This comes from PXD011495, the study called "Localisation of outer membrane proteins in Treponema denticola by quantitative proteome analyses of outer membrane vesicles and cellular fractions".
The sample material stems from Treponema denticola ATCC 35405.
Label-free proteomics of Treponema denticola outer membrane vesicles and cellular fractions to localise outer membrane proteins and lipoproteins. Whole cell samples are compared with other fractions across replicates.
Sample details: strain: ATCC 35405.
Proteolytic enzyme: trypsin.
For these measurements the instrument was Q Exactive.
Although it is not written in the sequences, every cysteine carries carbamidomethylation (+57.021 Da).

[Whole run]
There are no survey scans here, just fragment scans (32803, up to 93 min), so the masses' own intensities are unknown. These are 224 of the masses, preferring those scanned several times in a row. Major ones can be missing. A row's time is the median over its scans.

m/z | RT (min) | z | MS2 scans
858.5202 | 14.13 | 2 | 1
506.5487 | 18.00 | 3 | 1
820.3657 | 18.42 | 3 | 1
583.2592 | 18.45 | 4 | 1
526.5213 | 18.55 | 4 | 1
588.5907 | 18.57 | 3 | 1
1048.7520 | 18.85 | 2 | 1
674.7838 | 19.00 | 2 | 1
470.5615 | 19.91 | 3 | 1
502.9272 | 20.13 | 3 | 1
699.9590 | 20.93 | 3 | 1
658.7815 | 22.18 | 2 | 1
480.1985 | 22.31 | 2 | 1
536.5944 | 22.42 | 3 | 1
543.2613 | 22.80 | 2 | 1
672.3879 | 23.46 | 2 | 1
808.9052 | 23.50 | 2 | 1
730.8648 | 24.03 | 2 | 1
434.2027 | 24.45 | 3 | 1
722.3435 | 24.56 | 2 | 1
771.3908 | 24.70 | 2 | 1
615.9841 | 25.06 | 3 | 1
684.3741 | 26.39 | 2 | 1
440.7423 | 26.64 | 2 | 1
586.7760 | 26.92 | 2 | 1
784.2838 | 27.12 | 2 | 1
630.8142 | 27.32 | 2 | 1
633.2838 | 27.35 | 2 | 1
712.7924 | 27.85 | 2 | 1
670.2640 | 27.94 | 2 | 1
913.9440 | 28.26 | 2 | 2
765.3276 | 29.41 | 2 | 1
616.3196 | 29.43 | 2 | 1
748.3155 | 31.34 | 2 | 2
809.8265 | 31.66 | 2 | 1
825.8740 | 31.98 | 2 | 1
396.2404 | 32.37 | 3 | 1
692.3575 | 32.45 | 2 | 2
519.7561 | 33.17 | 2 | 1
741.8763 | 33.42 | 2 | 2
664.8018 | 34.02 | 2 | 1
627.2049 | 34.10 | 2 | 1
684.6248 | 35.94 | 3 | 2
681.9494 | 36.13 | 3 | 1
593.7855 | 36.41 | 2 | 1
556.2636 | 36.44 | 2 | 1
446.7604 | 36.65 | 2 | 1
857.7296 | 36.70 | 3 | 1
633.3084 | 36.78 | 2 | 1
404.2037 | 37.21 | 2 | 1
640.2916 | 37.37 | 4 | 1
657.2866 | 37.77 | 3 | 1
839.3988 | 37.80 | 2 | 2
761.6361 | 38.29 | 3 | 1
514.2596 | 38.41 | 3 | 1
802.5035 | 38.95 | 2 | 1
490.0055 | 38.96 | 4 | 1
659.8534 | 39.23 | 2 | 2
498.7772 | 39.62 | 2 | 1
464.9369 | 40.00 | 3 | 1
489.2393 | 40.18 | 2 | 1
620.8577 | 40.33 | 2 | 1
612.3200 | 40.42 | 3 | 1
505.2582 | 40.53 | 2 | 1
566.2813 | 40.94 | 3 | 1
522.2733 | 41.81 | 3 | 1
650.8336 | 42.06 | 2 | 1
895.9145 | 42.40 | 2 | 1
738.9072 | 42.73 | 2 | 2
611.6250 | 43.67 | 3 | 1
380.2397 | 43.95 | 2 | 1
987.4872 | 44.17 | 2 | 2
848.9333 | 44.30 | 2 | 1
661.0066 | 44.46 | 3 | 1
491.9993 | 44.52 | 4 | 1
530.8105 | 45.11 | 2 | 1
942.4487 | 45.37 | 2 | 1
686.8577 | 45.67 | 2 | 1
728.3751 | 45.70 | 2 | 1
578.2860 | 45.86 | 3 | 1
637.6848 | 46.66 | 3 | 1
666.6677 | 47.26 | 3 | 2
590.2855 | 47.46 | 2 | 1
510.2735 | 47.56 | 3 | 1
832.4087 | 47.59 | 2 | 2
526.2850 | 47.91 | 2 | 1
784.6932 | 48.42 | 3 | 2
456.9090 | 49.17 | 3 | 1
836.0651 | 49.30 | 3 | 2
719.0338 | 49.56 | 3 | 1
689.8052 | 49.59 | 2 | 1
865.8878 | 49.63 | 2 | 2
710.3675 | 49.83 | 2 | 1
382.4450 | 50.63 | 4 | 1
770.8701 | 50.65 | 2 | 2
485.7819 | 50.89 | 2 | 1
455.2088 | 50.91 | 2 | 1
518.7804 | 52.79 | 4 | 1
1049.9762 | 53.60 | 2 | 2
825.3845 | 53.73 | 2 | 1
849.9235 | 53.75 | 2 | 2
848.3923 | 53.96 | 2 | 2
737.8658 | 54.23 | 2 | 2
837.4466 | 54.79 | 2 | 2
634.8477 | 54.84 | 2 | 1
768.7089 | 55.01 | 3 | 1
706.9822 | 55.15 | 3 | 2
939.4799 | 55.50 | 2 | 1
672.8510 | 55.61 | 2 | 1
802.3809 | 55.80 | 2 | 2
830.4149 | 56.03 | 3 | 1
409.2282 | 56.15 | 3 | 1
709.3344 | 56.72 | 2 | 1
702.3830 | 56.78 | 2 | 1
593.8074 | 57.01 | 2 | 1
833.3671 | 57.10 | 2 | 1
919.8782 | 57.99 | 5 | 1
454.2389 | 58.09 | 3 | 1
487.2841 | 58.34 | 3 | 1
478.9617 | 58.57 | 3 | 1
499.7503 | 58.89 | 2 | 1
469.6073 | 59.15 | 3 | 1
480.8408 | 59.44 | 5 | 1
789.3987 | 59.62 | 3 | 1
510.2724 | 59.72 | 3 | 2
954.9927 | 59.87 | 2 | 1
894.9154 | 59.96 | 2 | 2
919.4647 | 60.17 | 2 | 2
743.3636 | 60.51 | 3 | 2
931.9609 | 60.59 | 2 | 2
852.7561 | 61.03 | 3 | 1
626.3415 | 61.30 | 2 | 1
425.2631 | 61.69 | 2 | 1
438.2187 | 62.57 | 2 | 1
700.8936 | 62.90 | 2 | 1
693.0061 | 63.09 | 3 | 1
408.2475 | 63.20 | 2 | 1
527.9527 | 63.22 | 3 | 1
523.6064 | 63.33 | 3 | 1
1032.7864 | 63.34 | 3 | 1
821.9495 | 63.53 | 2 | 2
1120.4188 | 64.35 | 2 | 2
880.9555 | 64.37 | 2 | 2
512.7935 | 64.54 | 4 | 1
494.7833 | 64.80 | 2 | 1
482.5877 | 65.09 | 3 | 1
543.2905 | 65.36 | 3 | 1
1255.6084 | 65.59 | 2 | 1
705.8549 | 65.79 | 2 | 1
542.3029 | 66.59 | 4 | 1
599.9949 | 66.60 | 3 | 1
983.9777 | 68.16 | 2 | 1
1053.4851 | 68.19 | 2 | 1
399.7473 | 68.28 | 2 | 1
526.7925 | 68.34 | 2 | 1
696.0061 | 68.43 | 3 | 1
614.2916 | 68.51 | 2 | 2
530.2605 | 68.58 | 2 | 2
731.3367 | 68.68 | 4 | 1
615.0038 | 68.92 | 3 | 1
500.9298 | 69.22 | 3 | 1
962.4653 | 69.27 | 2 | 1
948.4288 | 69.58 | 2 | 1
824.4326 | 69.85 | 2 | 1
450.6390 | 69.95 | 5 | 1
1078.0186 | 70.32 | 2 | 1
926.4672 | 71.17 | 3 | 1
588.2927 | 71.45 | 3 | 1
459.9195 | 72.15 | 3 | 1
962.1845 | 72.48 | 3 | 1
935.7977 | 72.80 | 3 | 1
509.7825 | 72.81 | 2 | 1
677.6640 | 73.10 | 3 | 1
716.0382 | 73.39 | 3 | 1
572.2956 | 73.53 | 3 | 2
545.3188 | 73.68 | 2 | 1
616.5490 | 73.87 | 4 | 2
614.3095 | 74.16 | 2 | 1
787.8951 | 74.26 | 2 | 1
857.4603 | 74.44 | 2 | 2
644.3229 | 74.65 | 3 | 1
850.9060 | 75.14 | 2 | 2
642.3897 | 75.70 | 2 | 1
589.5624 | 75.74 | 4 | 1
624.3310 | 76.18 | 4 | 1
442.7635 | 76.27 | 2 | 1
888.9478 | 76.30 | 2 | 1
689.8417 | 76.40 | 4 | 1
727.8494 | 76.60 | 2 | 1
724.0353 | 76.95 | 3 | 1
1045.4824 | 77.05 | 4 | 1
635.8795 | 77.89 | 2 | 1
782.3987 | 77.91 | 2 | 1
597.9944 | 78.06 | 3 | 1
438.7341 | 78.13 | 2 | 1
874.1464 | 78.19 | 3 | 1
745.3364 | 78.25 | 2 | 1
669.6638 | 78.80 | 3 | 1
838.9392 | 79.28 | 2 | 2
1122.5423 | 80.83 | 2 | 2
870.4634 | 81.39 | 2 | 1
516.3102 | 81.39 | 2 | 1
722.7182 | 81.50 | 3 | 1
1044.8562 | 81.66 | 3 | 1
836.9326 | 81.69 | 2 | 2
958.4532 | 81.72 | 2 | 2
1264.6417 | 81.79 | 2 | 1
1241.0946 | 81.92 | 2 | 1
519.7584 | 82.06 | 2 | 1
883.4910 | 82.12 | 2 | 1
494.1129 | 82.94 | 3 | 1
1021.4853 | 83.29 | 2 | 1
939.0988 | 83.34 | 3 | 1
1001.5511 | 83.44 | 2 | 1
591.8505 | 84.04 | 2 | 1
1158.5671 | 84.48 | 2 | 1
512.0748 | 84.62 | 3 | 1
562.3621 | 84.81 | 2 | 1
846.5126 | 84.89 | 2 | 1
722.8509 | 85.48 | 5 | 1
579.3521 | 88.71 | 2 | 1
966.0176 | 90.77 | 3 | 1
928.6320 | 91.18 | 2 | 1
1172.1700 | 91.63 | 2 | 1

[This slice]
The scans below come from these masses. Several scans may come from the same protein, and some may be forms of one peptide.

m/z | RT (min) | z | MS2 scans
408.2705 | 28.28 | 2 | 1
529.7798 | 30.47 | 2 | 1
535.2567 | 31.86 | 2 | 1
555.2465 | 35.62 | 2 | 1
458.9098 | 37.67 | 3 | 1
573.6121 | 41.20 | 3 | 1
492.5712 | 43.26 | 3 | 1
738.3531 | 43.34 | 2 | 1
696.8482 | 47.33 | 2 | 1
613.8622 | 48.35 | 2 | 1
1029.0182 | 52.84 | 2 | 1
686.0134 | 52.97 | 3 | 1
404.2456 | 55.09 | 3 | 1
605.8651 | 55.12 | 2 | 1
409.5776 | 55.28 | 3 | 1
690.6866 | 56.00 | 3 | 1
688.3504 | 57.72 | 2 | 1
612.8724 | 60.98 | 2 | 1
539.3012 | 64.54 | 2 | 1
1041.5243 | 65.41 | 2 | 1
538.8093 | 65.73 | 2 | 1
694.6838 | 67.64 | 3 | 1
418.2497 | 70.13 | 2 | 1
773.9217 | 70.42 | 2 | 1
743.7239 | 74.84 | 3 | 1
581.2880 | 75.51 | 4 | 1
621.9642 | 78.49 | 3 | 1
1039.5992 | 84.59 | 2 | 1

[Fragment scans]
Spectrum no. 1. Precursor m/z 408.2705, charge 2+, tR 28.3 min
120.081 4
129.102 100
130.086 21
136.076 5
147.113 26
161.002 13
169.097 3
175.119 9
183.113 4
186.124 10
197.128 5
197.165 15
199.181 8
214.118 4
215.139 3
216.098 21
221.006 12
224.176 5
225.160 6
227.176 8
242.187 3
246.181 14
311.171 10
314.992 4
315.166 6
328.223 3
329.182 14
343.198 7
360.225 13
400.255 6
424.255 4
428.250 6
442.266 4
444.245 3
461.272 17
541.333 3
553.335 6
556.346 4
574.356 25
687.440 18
Top hit: KLLTNVK, near certain, 99%
Source protein: Large ribosomal subunit protein uL13 (rplM, Q73PE7)
Peak labels: 129.102 is y1-H2O, 147.113 is y1, 574.356 is y5, 130.086 is y1-NH3, 687.440 is y6, 461.272 is y4, 246.181 is y2, 329.182 is int. LTN, 360.225 is y3, 311.171 is int. LTN-H2O, 343.198 is y3-NH3, 225.160 is b2-NH3, 428.250 is int. LTNV, 315.166 is int. TNV, 553.335 is b5-NH3, 224.176 is b2-H2O, 556.346 is y5-H2O, 442.266 is int. LLTN, 328.223 is int. LLT, 444.245 is y4-NH3, 242.187 is b2

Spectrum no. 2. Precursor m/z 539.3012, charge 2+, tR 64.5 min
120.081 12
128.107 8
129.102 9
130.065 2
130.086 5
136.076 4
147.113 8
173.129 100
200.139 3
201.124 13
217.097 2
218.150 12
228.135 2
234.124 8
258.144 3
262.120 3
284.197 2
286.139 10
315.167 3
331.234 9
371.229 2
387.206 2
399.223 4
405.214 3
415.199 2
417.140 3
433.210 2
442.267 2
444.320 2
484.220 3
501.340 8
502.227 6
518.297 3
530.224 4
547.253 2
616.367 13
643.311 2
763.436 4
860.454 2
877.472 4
Top hit: SINFN[Deamidated]GLIAK, near certain, 99%
Source protein: Large ribosomal subunit protein uL13 (rplM, Q73PE7)
Peak labels: 173.129 is a2, 201.124 is b2, 616.367 is y6, 218.150 is y2, 120.081 is imm F, 286.139 is int. N[Deamidated]GL, 129.102 is y1-H2O, 331.234 is y3, 147.113 is y1, 501.340 is y5, 234.124 is int. NF-CO, 130.086 is y1-NH3, 877.472 is y8, 763.436 is y7, 399.223 is int. N[Deamidated]GLI, 200.139 is y2-H2O, 262.120 is int. NF, 315.167 is b3, 860.454 is b8, 228.135 is int. IN, 433.210 is int. FN[Deamidated]GL, 444.320 is y4, 284.197 is int. GLI

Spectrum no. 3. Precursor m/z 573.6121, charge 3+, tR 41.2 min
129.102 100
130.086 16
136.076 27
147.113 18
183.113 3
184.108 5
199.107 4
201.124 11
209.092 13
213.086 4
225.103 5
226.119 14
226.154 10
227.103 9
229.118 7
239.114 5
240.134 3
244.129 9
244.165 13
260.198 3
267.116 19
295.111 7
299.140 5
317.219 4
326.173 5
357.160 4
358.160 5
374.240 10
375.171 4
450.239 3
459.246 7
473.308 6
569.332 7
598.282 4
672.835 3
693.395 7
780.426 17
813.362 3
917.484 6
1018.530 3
Top hit: DKMYYTHSGYVGGLK, near certain, 99%
Source protein: Large ribosomal subunit protein uL13 (rplM, Q73PE7)
Peak labels: 129.102 is y1-H2O, 136.076 is imm Y, 267.116 is int. MY-CO, 147.113 is y1, 780.426 is y8, 130.086 is y1-NH3, 226.119 is b2-H2O, 374.240 is y4, 227.103 is b2-NH3, 244.129 is b2, 459.246 is y9^2, 693.395 is y7, 295.111 is int. MY, 473.308 is y5, 917.484 is y9, 239.114 is int. TH, 317.219 is y3, 357.160 is b3-H2O, 375.171 is b3, 450.239 is y9-H2O^2, 1018.530 is y10, 260.198 is y2, 672.835 is y12^2

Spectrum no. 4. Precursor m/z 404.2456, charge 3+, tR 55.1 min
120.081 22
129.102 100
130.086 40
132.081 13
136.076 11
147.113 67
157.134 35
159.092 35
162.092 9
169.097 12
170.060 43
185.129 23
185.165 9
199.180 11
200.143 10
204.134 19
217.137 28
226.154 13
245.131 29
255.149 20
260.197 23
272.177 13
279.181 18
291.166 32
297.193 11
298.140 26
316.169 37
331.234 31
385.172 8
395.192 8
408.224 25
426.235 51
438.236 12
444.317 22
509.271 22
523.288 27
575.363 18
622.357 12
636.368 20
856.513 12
Top hit: KPAEPLMIAIK, near certain, 99%
Source protein: Large ribosomal subunit protein uL13 (rplM, Q73PE7)
Peak labels: 129.102 is y1-H2O, 147.113 is y1, 426.235 is b4, 130.086 is y1-NH3, 316.169 is int. MIA, 331.234 is y3, 523.288 is b5, 298.140 is int. PAE, 408.224 is b4-H2O, 260.197 is y2, 444.317 is y4, 636.368 is b6, 279.181 is b3-H2O, 575.363 is y5, 226.154 is b2, 297.193 is b3, 395.192 is int. PAEP

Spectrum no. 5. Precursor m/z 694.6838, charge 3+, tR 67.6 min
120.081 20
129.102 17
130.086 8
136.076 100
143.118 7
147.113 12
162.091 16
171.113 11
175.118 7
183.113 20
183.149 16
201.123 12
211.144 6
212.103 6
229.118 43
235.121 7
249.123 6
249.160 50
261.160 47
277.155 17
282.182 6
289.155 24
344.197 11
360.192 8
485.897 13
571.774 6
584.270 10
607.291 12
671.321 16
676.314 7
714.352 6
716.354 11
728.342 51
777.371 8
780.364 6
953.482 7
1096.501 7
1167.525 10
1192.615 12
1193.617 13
Top hit: [Delta:H(2)C(2)]-VYAGPEHPHQAQNPIAVEV, toss-up, 40%
Source protein: Large ribosomal subunit protein uL13 (rplM, Q73PE7), if the peptide is right
Peak labels: 136.076 is imm Y, 728.342 is b13^2, 261.160 is a2, 229.118 is y2-H2O, 289.155 is b2, 671.321 is b12^2, 183.149 is int. PI-CO, 607.291 is b11^2, 171.113 is int. AV, 360.192 is b3, 676.314 is int. PHQAQN, 143.118 is int. AV-CO, 235.121 is int. HP, 282.182 is int. PIA, 780.364 is b7, 212.103 is int. NP, 571.774 is b10^2, 211.144 is int. PI

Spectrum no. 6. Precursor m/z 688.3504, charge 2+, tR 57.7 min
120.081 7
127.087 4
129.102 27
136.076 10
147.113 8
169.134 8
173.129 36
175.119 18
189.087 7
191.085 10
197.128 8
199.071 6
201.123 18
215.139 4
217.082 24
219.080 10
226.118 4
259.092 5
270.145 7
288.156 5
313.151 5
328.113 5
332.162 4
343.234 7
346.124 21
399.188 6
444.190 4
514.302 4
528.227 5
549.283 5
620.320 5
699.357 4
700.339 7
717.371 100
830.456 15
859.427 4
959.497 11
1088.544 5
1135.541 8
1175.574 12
Top hit: SLSEEIPAGSMVR, near certain, 99%
Source protein: Membrane protein, putative (TDE_1505, Q73MK3)
Peak labels: 717.371 is y7, 173.129 is a2, 217.082 is int. SE, 346.124 is int. SEE, 201.123 is b2, 175.119 is y1, 830.456 is y8, 1175.574 is y11, 959.497 is y9, 191.085 is int. SM-CO, 219.080 is int. SM, 700.339 is y7-NH3, 189.087 is int. SE-CO, 270.145 is b3-H2O, 399.188 is b4-H2O, 199.071 is int. SE-H2O, 328.113 is int. SEE-H2O, 620.320 is y6, 528.227 is b5-H2O, 259.092 is int. EE, 549.283 is y5, 313.151 is int. PAGS, 1088.544 is y10, 288.156 is b3, 699.357 is y7-H2O, 226.118 is int. PAG, 444.190 is int. PAGSM

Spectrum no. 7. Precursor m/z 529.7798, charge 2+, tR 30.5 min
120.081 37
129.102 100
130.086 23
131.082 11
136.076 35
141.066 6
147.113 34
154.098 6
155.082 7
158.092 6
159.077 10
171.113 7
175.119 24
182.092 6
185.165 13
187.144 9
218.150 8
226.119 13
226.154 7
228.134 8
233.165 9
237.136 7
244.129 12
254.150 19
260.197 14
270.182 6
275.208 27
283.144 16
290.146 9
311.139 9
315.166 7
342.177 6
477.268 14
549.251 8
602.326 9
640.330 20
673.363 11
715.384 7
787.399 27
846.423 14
Top hit: GTIFYSDKK, near certain, 99%
Source protein: Membrane protein, putative (TDE_1505, Q73MK3)
Peak labels: 129.102 is y1-H2O, 120.081 is imm F, 136.076 is imm Y, 147.113 is y1, 787.399 is y6, 275.208 is y2, 130.086 is y1-NH3, 640.330 is y5, 254.150 is b3-H2O, 283.144 is int. FY-CO, 477.268 is y4, 244.129 is int. DK, 131.082 is a2, 159.077 is b2, 311.139 is int. FY, 141.066 is b2-H2O

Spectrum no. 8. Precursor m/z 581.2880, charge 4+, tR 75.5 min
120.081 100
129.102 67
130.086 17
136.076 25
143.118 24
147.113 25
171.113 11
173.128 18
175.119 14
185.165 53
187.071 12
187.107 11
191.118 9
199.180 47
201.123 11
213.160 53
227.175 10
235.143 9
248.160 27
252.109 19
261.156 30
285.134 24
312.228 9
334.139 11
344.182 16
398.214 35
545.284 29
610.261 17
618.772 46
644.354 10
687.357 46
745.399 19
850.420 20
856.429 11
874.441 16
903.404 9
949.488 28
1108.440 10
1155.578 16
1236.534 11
Top hit: KSDKEGEEFADVIETVFHNK, very likely, 90%
Source protein: Membrane protein, putative (TDE_1505, Q73MK3)
Peak labels: 120.081 is imm F, 129.102 is y1-H2O, 618.772 is b11^2, 398.214 is y3, 261.156 is y2, 545.284 is y4, 147.113 is y1, 745.399 is y6, 130.086 is y1-NH3, 610.261 is b11-NH3^2, 344.182 is int. IET, 874.441 is y7, 334.139 is int. FAD, 1236.534 is b11, 856.429 is y7-H2O, 644.354 is y5, 903.404 is b8

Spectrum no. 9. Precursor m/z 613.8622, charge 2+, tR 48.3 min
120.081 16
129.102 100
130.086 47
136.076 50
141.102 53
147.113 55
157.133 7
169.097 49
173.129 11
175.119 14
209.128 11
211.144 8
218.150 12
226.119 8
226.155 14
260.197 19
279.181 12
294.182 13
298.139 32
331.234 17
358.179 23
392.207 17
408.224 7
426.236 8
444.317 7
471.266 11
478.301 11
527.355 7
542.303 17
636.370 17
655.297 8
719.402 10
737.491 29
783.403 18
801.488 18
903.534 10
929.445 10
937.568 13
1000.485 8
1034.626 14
Compared with scan 4, this peptide measures about 15.99 Da heavier. Shared peaks include that scan's b2, b4, b6, y1, y2, y3 and y4.
Top hit: KPAEPLM[Oxidation]IAIK, near certain, 99%
Source protein: Large ribosomal subunit protein uL13 (rplM, Q73PE7)
Peak labels: 129.102 is y1-H2O, 147.113 is y1, 130.086 is y1-NH3, 298.139 is int. PAE, 737.491 is y7-CH4SO, 358.179 is int. PLM[Oxidation], 260.197 is y2, 801.488 is y7, 783.403 is b7, 542.303 is int. PLM[Oxidation]IA, 636.370 is b6, 331.234 is y3, 392.207 is b7^2, 1034.626 is y10-CH4SO, 226.155 is b2, 937.568 is y9-CH4SO, 279.181 is b3-H2O, 471.266 is int. PLM[Oxidation]I, 209.128 is b2-NH3, 903.534 is b9-CH4SO, 426.236 is b4, 408.224 is b4-H2O, 444.317 is y4, 527.355 is y5-CH4SO

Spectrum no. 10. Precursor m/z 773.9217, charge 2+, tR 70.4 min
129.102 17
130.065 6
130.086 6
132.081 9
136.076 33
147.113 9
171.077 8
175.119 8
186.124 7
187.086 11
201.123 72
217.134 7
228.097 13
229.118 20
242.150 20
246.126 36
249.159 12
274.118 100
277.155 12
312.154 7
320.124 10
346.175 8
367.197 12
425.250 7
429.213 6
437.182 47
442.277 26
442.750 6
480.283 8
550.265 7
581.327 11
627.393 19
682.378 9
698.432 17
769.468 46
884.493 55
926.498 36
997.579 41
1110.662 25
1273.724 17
Top hit: SWYLIDAAGKPLGR, near certain, 99%
Source protein: Large ribosomal subunit protein uL13 (rplM, Q73PE7)
Peak labels: 274.118 is b2, 884.493 is y9, 437.182 is b3, 769.468 is y8, 997.579 is y10, 246.126 is a2, 136.076 is imm Y, 442.277 is y4, 1110.662 is y11, 627.393 is y6, 698.432 is y7, 1273.724 is y12, 249.159 is int. YL-CO, 277.155 is int. YL, 175.119 is y1, 550.265 is b4, 425.250 is y4-NH3, 186.124 is int. GK, 442.750 is y9^2
Likely co-fragmented peptide: DITSGM[Oxidation]PFTTLGYK, charge 2, m/z 773.88; its peaks: 147.113 is y1, 229.118 is b2, 367.197 is y3, 480.283 is y4, 581.327 is y5, 682.378 is y6, 926.498 is y8

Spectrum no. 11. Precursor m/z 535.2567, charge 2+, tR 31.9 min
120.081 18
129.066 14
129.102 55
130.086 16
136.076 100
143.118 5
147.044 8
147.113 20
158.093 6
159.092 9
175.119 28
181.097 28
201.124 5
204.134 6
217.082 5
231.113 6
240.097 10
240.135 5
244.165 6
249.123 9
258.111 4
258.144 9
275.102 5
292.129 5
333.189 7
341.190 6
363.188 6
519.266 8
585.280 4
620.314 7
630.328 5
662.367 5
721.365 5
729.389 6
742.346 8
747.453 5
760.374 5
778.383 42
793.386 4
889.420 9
Top hit: YQGTTWSAR, near certain, 99%
Source protein: Membrane protein, putative (TDE_1505, Q73MK3)
Peak labels: 136.076 is imm Y, 778.383 is y7, 175.119 is y1, 889.420 is y8-NH3, 159.092 is imm W, 519.266 is y4, 333.189 is y3, 620.314 is y5, 158.093 is y1-NH3, 275.102 is b2-NH3, 721.365 is y6, 292.129 is b2, 760.374 is y7-H2O

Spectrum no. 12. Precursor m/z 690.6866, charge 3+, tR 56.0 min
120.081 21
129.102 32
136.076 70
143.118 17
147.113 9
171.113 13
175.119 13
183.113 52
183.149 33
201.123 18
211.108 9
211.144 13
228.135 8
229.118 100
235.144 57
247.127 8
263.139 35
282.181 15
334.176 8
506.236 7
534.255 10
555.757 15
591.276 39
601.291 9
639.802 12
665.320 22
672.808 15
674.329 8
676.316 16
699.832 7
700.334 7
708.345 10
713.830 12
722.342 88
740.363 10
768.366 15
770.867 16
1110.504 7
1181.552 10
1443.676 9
Top hit: VYAGPE[Methyl]HPHQAQNPIAVEV, long shot, 35%
Source protein: Large ribosomal subunit protein uL13 (rplM, Q73PE7), if the peptide is right
Peak labels: 229.118 is y2-H2O, 722.342 is b13^2, 136.076 is imm Y, 235.144 is a2, 263.139 is b2, 183.149 is int. PI-CO, 665.320 is b12^2, 143.118 is int. AV-CO, 676.316 is int. PHQAQN, 770.867 is b14^2, 768.366 is b7, 282.181 is int. PIA, 171.113 is int. AV, 211.144 is int. PI, 713.830 is b13-NH3^2, 601.291 is b11^2, 1443.676 is b13, 334.176 is b3, 247.127 is y2

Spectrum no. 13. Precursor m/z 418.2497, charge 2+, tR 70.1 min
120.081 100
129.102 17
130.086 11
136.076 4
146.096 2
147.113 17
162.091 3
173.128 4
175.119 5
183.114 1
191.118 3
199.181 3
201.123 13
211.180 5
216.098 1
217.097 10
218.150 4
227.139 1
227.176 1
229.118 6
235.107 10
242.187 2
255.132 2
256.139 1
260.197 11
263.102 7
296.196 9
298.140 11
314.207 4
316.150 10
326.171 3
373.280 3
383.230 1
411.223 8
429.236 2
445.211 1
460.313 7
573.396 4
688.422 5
Top hit: FDISLIK, near certain, 99%
Source protein: Type II restriction endonuclease TdeI (tdeIR, Q73N87)
Peak labels: 120.081 is imm F, 129.102 is y1-H2O, 147.113 is y1, 201.123 is int. IS, 298.140 is int. DIS-H2O, 260.197 is y2, 130.086 is y1-NH3, 235.107 is a2, 316.150 is int. DIS, 296.196 is int. ISL-H2O, 263.102 is b2, 460.313 is y4, 229.118 is int. DI, 688.422 is y6, 173.128 is int. IS-CO, 573.396 is y5, 314.207 is int. ISL, 373.280 is y3, 199.181 is int. LI-CO, 429.236 is int. DISL, 242.187 is y2-H2O, 445.211 is b4-H2O, 183.114 is int. IS-H2O, 227.176 is int. LI

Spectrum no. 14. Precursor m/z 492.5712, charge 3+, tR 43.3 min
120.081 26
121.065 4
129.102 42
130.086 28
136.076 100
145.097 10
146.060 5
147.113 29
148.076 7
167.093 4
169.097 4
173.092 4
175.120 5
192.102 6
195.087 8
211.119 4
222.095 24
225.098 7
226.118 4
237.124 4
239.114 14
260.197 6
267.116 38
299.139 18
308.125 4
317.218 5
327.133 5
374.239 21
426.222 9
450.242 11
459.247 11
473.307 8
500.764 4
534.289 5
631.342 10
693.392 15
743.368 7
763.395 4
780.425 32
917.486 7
Compared with scan 3, the neutral mass is about 243.12 Da lighter. Recurring here: scan 3's y2, y3, y4, y5, y7, y8, y9 and y9^2.
Top hit: MYYTHSGYVGGLK, near certain, 99%
Source protein: Large ribosomal subunit protein uL13 (rplM, Q73PE7)
Peak labels: 136.076 is imm Y, 129.102 is y1-H2O, 267.116 is a2, 780.425 is y8, 147.113 is y1, 130.086 is y1-NH3, 374.239 is y4, 299.139 is int. YY-CO, 693.392 is y7, 239.114 is int. TH, 450.242 is y9-H2O^2, 459.247 is y9^2, 473.307 is y5, 917.486 is y9, 225.098 is int. HS, 260.197 is y2, 327.133 is int. YY, 317.218 is y3, 308.125 is int. SGY, 500.764 is y10-H2O^2, 211.119 is int. TH-CO, 763.395 is y8-NH3

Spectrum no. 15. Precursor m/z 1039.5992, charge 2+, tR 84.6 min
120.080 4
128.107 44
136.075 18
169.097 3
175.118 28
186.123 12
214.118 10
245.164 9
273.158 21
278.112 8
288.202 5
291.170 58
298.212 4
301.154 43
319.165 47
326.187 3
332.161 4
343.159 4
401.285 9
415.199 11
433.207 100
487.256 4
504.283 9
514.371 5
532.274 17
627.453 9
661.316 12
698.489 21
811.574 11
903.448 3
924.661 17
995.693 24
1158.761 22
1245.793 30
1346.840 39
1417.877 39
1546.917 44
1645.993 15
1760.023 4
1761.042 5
Top hit: unknown

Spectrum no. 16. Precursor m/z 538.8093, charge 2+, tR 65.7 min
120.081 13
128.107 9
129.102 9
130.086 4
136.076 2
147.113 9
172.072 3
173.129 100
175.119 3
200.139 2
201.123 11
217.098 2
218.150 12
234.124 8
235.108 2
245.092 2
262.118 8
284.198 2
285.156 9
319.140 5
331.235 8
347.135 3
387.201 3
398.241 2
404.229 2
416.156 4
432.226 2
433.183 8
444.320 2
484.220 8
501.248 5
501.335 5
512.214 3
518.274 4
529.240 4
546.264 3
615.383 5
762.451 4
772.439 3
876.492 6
Against scan 2, this peptide measures about 0.98 Da lighter. Shared peaks include that scan's b2, y1, y2, y3, y4 and y5. Shifted by that mass: scan 2's y6 to 615.383, y7 to 762.451, y8 to 876.492.
Top hit: SINFNGLIAK, near certain, 99%
Source protein: Large ribosomal subunit protein uL13 (rplM, Q73PE7)
Peak labels: 173.129 is a2, 120.081 is imm F, 218.150 is y2, 201.123 is b2, 147.113 is y1, 129.102 is y1-H2O, 285.156 is int. NGL, 433.183 is int. NFNG, 331.235 is y3, 234.124 is int. NF-CO, 262.118 is int. NF, 876.492 is y8, 615.383 is y6, 319.140 is int. FNG, 501.335 is y5, 130.086 is y1-NH3, 762.451 is y7, 172.072 is int. NG, 432.226 is int. FNGL, 398.241 is int. NGLI, 200.139 is y2-H2O, 284.198 is int. GLI, 444.320 is y4

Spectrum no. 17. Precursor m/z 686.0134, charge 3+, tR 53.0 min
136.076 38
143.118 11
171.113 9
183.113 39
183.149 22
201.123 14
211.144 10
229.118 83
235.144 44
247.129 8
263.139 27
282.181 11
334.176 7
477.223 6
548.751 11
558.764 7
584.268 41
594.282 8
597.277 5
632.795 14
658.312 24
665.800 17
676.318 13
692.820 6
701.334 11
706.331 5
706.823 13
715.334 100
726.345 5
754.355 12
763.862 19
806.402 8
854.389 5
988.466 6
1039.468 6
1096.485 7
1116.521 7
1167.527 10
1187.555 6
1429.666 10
Top hit: VYAGPEHPHQAQNPIAVEV, near certain, 99%
Source protein: Large ribosomal subunit protein uL13 (rplM, Q73PE7)
Peak labels: 715.334 is b13^2, 229.118 is y2-H2O, 235.144 is a2, 136.076 is imm Y, 263.139 is b2, 658.312 is b12^2, 183.149 is int. PI-CO, 763.862 is b14^2, 676.318 is int. PHQAQN, 706.823 is b13-NH3^2, 754.355 is b7, 282.181 is int. PIA, 143.118 is int. AV-CO, 211.144 is int. PI, 1429.666 is b13, 171.113 is int. AV, 247.129 is y2, 594.282 is b11^2, 558.764 is b10^2, 334.176 is b3, 1116.521 is b10, 988.466 is b9, 1187.555 is b11, 706.331 is b13-H2O^2

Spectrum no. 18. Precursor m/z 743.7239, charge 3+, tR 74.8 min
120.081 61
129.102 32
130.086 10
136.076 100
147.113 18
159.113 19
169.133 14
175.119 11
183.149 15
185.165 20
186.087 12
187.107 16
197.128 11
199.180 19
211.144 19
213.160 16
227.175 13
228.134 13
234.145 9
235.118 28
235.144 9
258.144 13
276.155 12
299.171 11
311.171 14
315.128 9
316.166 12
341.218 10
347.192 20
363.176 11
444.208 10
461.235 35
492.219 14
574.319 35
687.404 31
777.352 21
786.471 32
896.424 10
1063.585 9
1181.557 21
Top hit: VSFAPHQEIGDYVVIINAEK, near certain, 99%
Source protein: Large ribosomal subunit protein uL13 (rplM, Q73PE7)
Peak labels: 136.076 is imm Y, 120.081 is imm F, 574.319 is y5, 461.235 is y4, 129.102 is y1-H2O, 786.471 is y7, 687.404 is y6, 235.118 is int. PH, 1181.557 is b11, 347.192 is y3, 185.165 is int. VI-CO, 159.113 is a2, 199.180 is int. II-CO, 147.113 is y1, 187.107 is b2, 213.160 is int. VI, 492.219 is int. PHQE, 227.175 is int. II, 228.134 is int. IN, 258.144 is y2-H2O, 316.166 is b3-H2O, 186.087 is int. NA, 276.155 is y2, 363.176 is int. PHQ, 299.171 is int. INA, 130.086 is y1-NH3, 444.208 is y4-NH3, 341.218 is int. IIN, 896.424 is b8, 315.128 is int. NAE

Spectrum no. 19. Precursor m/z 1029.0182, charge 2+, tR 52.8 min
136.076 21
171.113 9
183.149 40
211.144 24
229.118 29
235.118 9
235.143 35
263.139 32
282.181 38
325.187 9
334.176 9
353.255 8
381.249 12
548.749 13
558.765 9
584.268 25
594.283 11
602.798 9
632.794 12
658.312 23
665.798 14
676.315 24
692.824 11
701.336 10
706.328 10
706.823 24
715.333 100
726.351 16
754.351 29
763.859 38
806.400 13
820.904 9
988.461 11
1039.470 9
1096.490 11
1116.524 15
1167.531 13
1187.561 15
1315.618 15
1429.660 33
Top hit: VYAGPEHPHQAQNPIAVEV selected as M+1, near certain, 99%
Source protein: Large ribosomal subunit protein uL13 (rplM, Q73PE7)
Peak labels: 715.333 is b13^2, 183.149 is int. PI-CO, 763.859 is b14^2, 282.181 is int. PIA, 235.143 is a2, 1429.660 is b13, 263.139 is b2, 229.118 is y2-H2O, 754.351 is b7, 706.823 is b13-NH3^2, 676.315 is int. PHQAQN, 211.144 is int. PI, 658.312 is b12^2, 136.076 is imm Y, 726.351 is a7, 1315.618 is b12, 1116.524 is b10, 1187.561 is b11, 381.249 is int. PIAV, 594.283 is b11^2, 988.461 is b9, 706.328 is b13-H2O^2, 325.187 is int. NPI, 334.176 is b3, 235.118 is int. HP, 171.113 is int. AV, 558.765 is b10^2

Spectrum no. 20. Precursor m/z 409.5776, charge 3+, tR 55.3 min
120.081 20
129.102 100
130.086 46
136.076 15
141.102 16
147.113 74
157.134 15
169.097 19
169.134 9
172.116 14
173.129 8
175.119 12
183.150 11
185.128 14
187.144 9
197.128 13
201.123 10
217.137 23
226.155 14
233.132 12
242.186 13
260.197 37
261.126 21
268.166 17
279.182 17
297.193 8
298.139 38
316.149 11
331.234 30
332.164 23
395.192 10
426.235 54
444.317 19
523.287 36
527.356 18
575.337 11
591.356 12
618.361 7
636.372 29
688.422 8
Same neutral mass as scan 9, in a different charge state, but 7 min later. Shared peaks include scan 9's b2, b4, b6, y1, y2, y3 and y4.
Top hit: KPAEPLM[Oxidation]IAIK, near certain, 99%
Source protein: Large ribosomal subunit protein uL13 (rplM, Q73PE7)
Peak labels: 129.102 is y1-H2O, 147.113 is y1, 426.235 is b4, 130.086 is y1-NH3, 298.139 is int. PAE, 260.197 is y2, 523.287 is b5, 331.234 is y3, 636.372 is b6, 332.164 is int. M[Oxidation]IA, 261.126 is int. LM[Oxidation], 444.317 is y4, 169.097 is int. PA, 527.356 is y5-CH4SO, 279.182 is b3-H2O, 141.102 is int. PA-CO, 157.134 is int. IA-CO, 185.128 is int. IA, 226.155 is b2, 242.186 is y2-H2O, 233.132 is int. LM[Oxidation]-CO, 591.356 is y5, 395.192 is int. PAEP, 297.193 is b3, 618.361 is b6-H2O

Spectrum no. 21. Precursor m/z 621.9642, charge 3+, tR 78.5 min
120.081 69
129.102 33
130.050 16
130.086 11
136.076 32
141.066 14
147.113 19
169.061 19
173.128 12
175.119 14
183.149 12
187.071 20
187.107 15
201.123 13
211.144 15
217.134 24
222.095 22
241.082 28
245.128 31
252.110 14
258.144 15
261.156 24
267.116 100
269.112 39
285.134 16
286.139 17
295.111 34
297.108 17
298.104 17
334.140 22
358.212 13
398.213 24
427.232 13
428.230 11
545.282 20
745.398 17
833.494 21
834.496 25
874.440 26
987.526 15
Against scan 8, the neutral mass is about 458.25 Da lighter. Shared peaks include that scan's y1, y2, y3, y4, y6 and y7.
Top hit: EGEEFADVIETVFHNK, near certain, 99%
Source protein: Membrane protein, putative (TDE_1505, Q73MK3)
Peak labels: 120.081 is imm F, 129.102 is y1-H2O, 874.440 is y7, 398.213 is y3, 261.156 is y2, 334.140 is int. FAD, 545.282 is y4, 187.071 is b2, 169.061 is b2-H2O, 147.113 is y1, 298.104 is b3-H2O, 286.139 is int. ADV, 745.398 is y6, 987.526 is y8, 130.086 is y1-NH3

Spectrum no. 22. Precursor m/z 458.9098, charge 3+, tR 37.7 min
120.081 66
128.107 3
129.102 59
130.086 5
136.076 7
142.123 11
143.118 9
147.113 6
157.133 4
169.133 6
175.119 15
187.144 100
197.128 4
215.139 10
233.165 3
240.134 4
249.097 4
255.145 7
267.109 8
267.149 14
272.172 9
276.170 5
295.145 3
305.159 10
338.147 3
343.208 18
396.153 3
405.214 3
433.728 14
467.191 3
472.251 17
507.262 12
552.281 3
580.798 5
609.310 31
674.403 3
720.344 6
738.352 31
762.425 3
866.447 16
Top hit: TIFFKEHEAPR, near certain, 99%
Source protein: Large ribosomal subunit protein uL13 (rplM, Q73PE7)
Peak labels: 187.144 is a2, 120.081 is imm F, 609.310 is y5, 738.352 is y6, 343.208 is y3, 472.251 is y4, 866.447 is y7, 175.119 is y1, 267.149 is int. FF-CO, 433.728 is y7^2, 507.262 is y8^2, 215.139 is b2, 305.159 is y5^2, 272.172 is y2, 267.109 is int. EH, 255.145 is y2-NH3, 720.344 is y6-H2O, 276.170 is int. FK, 580.798 is y9^2, 197.128 is b2-H2O, 249.097 is int. EH-H2O, 396.153 is int. EHE, 552.281 is b9^2, 405.214 is int. FKE, 338.147 is int. HEA, 467.191 is int. EHEA, 295.145 is int. FF

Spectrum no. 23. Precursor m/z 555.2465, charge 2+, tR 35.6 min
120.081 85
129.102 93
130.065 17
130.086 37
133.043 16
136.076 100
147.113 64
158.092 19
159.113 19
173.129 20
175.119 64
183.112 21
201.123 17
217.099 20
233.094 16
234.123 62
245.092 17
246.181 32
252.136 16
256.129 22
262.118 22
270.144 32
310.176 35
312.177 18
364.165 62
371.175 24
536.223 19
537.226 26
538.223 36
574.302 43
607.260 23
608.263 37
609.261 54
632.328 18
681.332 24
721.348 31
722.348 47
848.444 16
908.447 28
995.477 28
Top hit: NFNCPICGK, near certain, 99%
Source protein: Type II restriction endonuclease TdeI (tdeIR, Q73N87)
Peak labels: 129.102 is y1-H2O, 120.081 is imm F, 147.113 is y1, 364.165 is y3, 234.123 is a2, 574.302 is y5, 130.086 is y1-NH3, 371.175 is int. CPI, 262.118 is b2, 245.092 is b2-NH3, 133.043 is imm C(cam)

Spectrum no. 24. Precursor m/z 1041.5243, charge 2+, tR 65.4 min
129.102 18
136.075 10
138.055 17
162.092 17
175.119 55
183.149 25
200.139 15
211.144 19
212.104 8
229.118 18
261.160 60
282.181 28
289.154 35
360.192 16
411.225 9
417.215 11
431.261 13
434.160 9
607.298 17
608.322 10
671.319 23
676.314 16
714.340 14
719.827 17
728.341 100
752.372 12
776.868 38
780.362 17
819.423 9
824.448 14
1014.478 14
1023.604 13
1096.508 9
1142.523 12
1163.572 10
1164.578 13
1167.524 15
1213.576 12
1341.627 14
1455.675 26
Against scan 17, the neutral mass is about 26.02 Da heavier. Moved by the same mass: scan 17's b2 to 289.154, b3 to 360.192, b7 to 780.362, b9 to 1014.478, b11 to 1213.576.
Top hit: [Delta:H(2)C(2)]-VYAGPEHPHQAQNPIAVEV, very likely, 85%
Source protein: Large ribosomal subunit protein uL13 (rplM, Q73PE7)
Peak labels: 728.341 is b13^2, 261.160 is a2, 776.868 is b14^2, 289.154 is b2, 282.181 is int. PIA, 1455.675 is b13, 183.149 is int. PI-CO, 671.319 is b12^2, 211.144 is int. PI, 229.118 is y2-H2O, 719.827 is b13-NH3^2, 780.362 is b7, 676.314 is int. PHQAQN, 360.192 is b3, 1014.478 is b9, 1341.627 is b12, 1213.576 is b11, 752.372 is a7, 417.215 is b4, 136.075 is imm Y, 212.104 is int. NP

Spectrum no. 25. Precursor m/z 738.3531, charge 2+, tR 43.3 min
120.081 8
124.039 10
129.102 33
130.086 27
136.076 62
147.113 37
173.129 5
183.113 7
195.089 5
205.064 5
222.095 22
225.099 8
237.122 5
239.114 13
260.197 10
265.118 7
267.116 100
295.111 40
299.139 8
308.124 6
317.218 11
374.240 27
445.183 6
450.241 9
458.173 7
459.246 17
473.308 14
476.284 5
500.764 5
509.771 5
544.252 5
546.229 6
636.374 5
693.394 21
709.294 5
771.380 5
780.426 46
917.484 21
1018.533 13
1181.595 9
Same neutral mass as scan 14, in a different charge state and at about the same time. Shared peaks include scan 14's y2, y3, y4, y5, y7, y8, y9 and y9^2.
Top hit: MYYTHSGYVGGLK, near certain, 99%
Source protein: Large ribosomal subunit protein uL13 (rplM, Q73PE7)
Peak labels: 267.116 is a2, 136.076 is imm Y, 780.426 is y8, 295.111 is b2, 147.113 is y1, 129.102 is y1-H2O, 130.086 is y1-NH3, 374.240 is y4, 693.394 is y7, 917.484 is y9, 459.246 is y9^2, 473.308 is y5, 239.114 is int. TH, 1018.533 is y10, 317.218 is y3, 260.197 is y2, 450.241 is y9-H2O^2, 1181.595 is y11, 225.099 is int. HS, 458.173 is b3, 265.118 is int. YT, 308.124 is int. SGY, 445.183 is int. HSGY, 500.764 is y10-H2O^2, 237.122 is int. YT-CO, 509.771 is y10^2, 636.374 is y6

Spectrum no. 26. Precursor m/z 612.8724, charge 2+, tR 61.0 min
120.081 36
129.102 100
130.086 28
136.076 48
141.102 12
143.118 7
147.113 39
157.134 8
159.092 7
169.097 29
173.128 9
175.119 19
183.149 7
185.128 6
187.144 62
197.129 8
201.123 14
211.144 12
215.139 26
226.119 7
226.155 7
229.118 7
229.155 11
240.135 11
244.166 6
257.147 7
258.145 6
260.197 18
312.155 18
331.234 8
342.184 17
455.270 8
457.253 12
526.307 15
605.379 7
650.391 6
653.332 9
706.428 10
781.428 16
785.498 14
Against scan 4, this peptide measures about 14.02 Da heavier. Recurring here: that scan's b2, y1, y2 and y3. Moved by the same mass: scan 4's b6 to 650.391.
Top hit: KPAE[Methyl]PLMIAIK, very likely, 85%
Source protein: Large ribosomal subunit protein uL13 (rplM, Q73PE7)
Peak labels: 129.102 is y1-H2O, 147.113 is y1, 130.086 is y1-NH3, 260.197 is y2, 781.428 is b7, 785.498 is y7, 331.234 is y3, 226.155 is b2, 650.391 is b6

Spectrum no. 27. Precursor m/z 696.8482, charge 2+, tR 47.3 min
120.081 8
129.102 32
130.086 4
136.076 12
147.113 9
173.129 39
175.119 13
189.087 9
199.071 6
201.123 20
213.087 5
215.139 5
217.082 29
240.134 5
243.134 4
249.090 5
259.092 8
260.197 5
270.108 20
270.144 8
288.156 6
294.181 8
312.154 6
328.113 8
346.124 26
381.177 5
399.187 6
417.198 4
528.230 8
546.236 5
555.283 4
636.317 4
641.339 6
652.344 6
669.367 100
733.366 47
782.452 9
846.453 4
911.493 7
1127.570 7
Top hit: SLSEEIPAGSM[Oxidation]VR selected as M+1, near certain, 98%
Source protein: Membrane protein, putative (TDE_1505, Q73MK3)
Peak labels: 669.367 is y7-CH4SO, 733.366 is y7, 173.129 is a2, 346.124 is int. SEE, 201.123 is b2, 175.119 is y1, 782.452 is y8-CH4SO, 270.144 is b3-H2O, 528.230 is b5-H2O, 328.113 is int. SEE-H2O, 1127.570 is y11-CH4SO, 911.493 is y9-CH4SO, 399.187 is b4-H2O, 288.156 is b3, 546.236 is b5, 417.198 is b4, 636.317 is y6, 846.453 is y8

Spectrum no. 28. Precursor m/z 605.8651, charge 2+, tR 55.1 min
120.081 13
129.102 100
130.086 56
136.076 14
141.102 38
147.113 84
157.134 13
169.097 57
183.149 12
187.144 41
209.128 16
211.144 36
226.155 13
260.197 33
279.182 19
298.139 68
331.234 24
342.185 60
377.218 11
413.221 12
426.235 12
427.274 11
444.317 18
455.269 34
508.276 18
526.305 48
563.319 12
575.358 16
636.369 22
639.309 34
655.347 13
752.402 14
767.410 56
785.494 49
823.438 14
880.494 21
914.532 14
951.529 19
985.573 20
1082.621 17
Same neutral mass as scan 4, at another charge and at about the same time. Shared peaks include scan 4's b2, b4, b6, y1, y2, y3, y4 and y5.
Top hit: KPAEPLMIAIK, near certain, 99%
Source protein: Large ribosomal subunit protein uL13 (rplM, Q73PE7)
Peak labels: 129.102 is y1-H2O, 147.113 is y1, 298.139 is int. PAE, 342.185 is int. PLM, 169.097 is int. PA, 130.086 is y1-NH3, 767.410 is b7, 785.494 is y7, 526.305 is int. PLMIA, 141.102 is int. PA-CO, 211.144 is int. PL, 455.269 is int. PLMI, 260.197 is y2, 331.234 is y3, 636.369 is b6, 880.494 is b8, 985.573 is y9, 951.529 is b9, 279.182 is b3-H2O, 444.317 is y4, 508.276 is int. PAEPL, 1082.621 is y10, 209.128 is b2-NH3, 575.358 is y5, 914.532 is y8, 226.155 is b2, 183.149 is int. PL-CO, 426.235 is b4

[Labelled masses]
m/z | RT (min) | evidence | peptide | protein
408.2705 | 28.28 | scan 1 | KLLTNVK | rplM
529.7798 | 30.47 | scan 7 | GTIFYSDKK | Membrane protein, putative (Q73MK3)
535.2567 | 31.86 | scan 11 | YQGTTWSAR | Membrane protein, putative (Q73MK3)
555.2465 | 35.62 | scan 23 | NFNCPICGK | tdeIR
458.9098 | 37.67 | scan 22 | TIFFKEHEAPR | rplM
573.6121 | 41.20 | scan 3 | DKMYYTHSGYVGGLK | rplM
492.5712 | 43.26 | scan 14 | MYYTHSGYVGGLK | rplM
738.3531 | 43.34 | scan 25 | MYYTHSGYVGGLK | rplM
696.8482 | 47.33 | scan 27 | SLSEEIPAGSM[Oxidation]VR selected as M+1 | Membrane protein, putative (Q73MK3)
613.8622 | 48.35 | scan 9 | KPAEPLM[Oxidation]IAIK | rplM
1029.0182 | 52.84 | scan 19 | VYAGPEHPHQAQNPIAVEV selected as M+1 | rplM
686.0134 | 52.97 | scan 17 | VYAGPEHPHQAQNPIAVEV | rplM
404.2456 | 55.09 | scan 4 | KPAEPLMIAIK | rplM
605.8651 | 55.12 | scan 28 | KPAEPLMIAIK | rplM
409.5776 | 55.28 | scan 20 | KPAEPLM[Oxidation]IAIK | rplM
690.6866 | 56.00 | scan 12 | VYAGPE[Methyl]HPHQAQNPIAVEV (only a guess) | rplM, if the peptide is right
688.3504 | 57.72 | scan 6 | SLSEEIPAGSMVR | Membrane protein, putative (Q73MK3)
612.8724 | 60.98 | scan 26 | KPAE[Methyl]PLMIAIK | rplM
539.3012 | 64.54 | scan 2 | SINFN[Deamidated]GLIAK | rplM
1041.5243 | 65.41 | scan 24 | [Delta:H(2)C(2)]-VYAGPEHPHQAQNPIAVEV | rplM
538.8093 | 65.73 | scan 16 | SINFNGLIAK | rplM
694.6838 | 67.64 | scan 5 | [Delta:H(2)C(2)]-VYAGPEHPHQAQNPIAVEV (only a guess) | rplM, if the peptide is right
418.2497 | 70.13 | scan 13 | FDISLIK | tdeIR
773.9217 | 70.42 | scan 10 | SWYLIDAAGKPLGR | rplM
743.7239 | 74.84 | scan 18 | VSFAPHQEIGDYVVIINAEK | rplM
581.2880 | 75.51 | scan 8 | KSDKEGEEFADVIETVFHNK | Membrane protein, putative (Q73MK3)
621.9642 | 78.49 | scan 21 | EGEEFADVIETVFHNK | Membrane protein, putative (Q73MK3)
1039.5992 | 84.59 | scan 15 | no label | -

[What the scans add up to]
- Scans 1, 2, 3, 4, 9, 10, 14, 16, 17, 18, 19, 20, 22, 24, 25, 26 and 28: 9 peptides of Large ribosomal subunit protein uL13 (rplM, Q73PE7). These scans cover residues 3-27, 42-61, 71-106 and 117-142 of its 142 residues. Scans 5 and 12 may belong here too.
- Scans 6, 7, 8, 11, 21 and 27: 5 peptides of Membrane protein, putative (TDE_1505, Q73MK3). These scans cover residues 77-104 and 110-131 of its 147 residues.
- Scans 13 and 23: 2 peptides of Type II restriction endonuclease TdeI (tdeIR, Q73N87). These scans cover residues 5-11 and 31-39 of its 256 residues.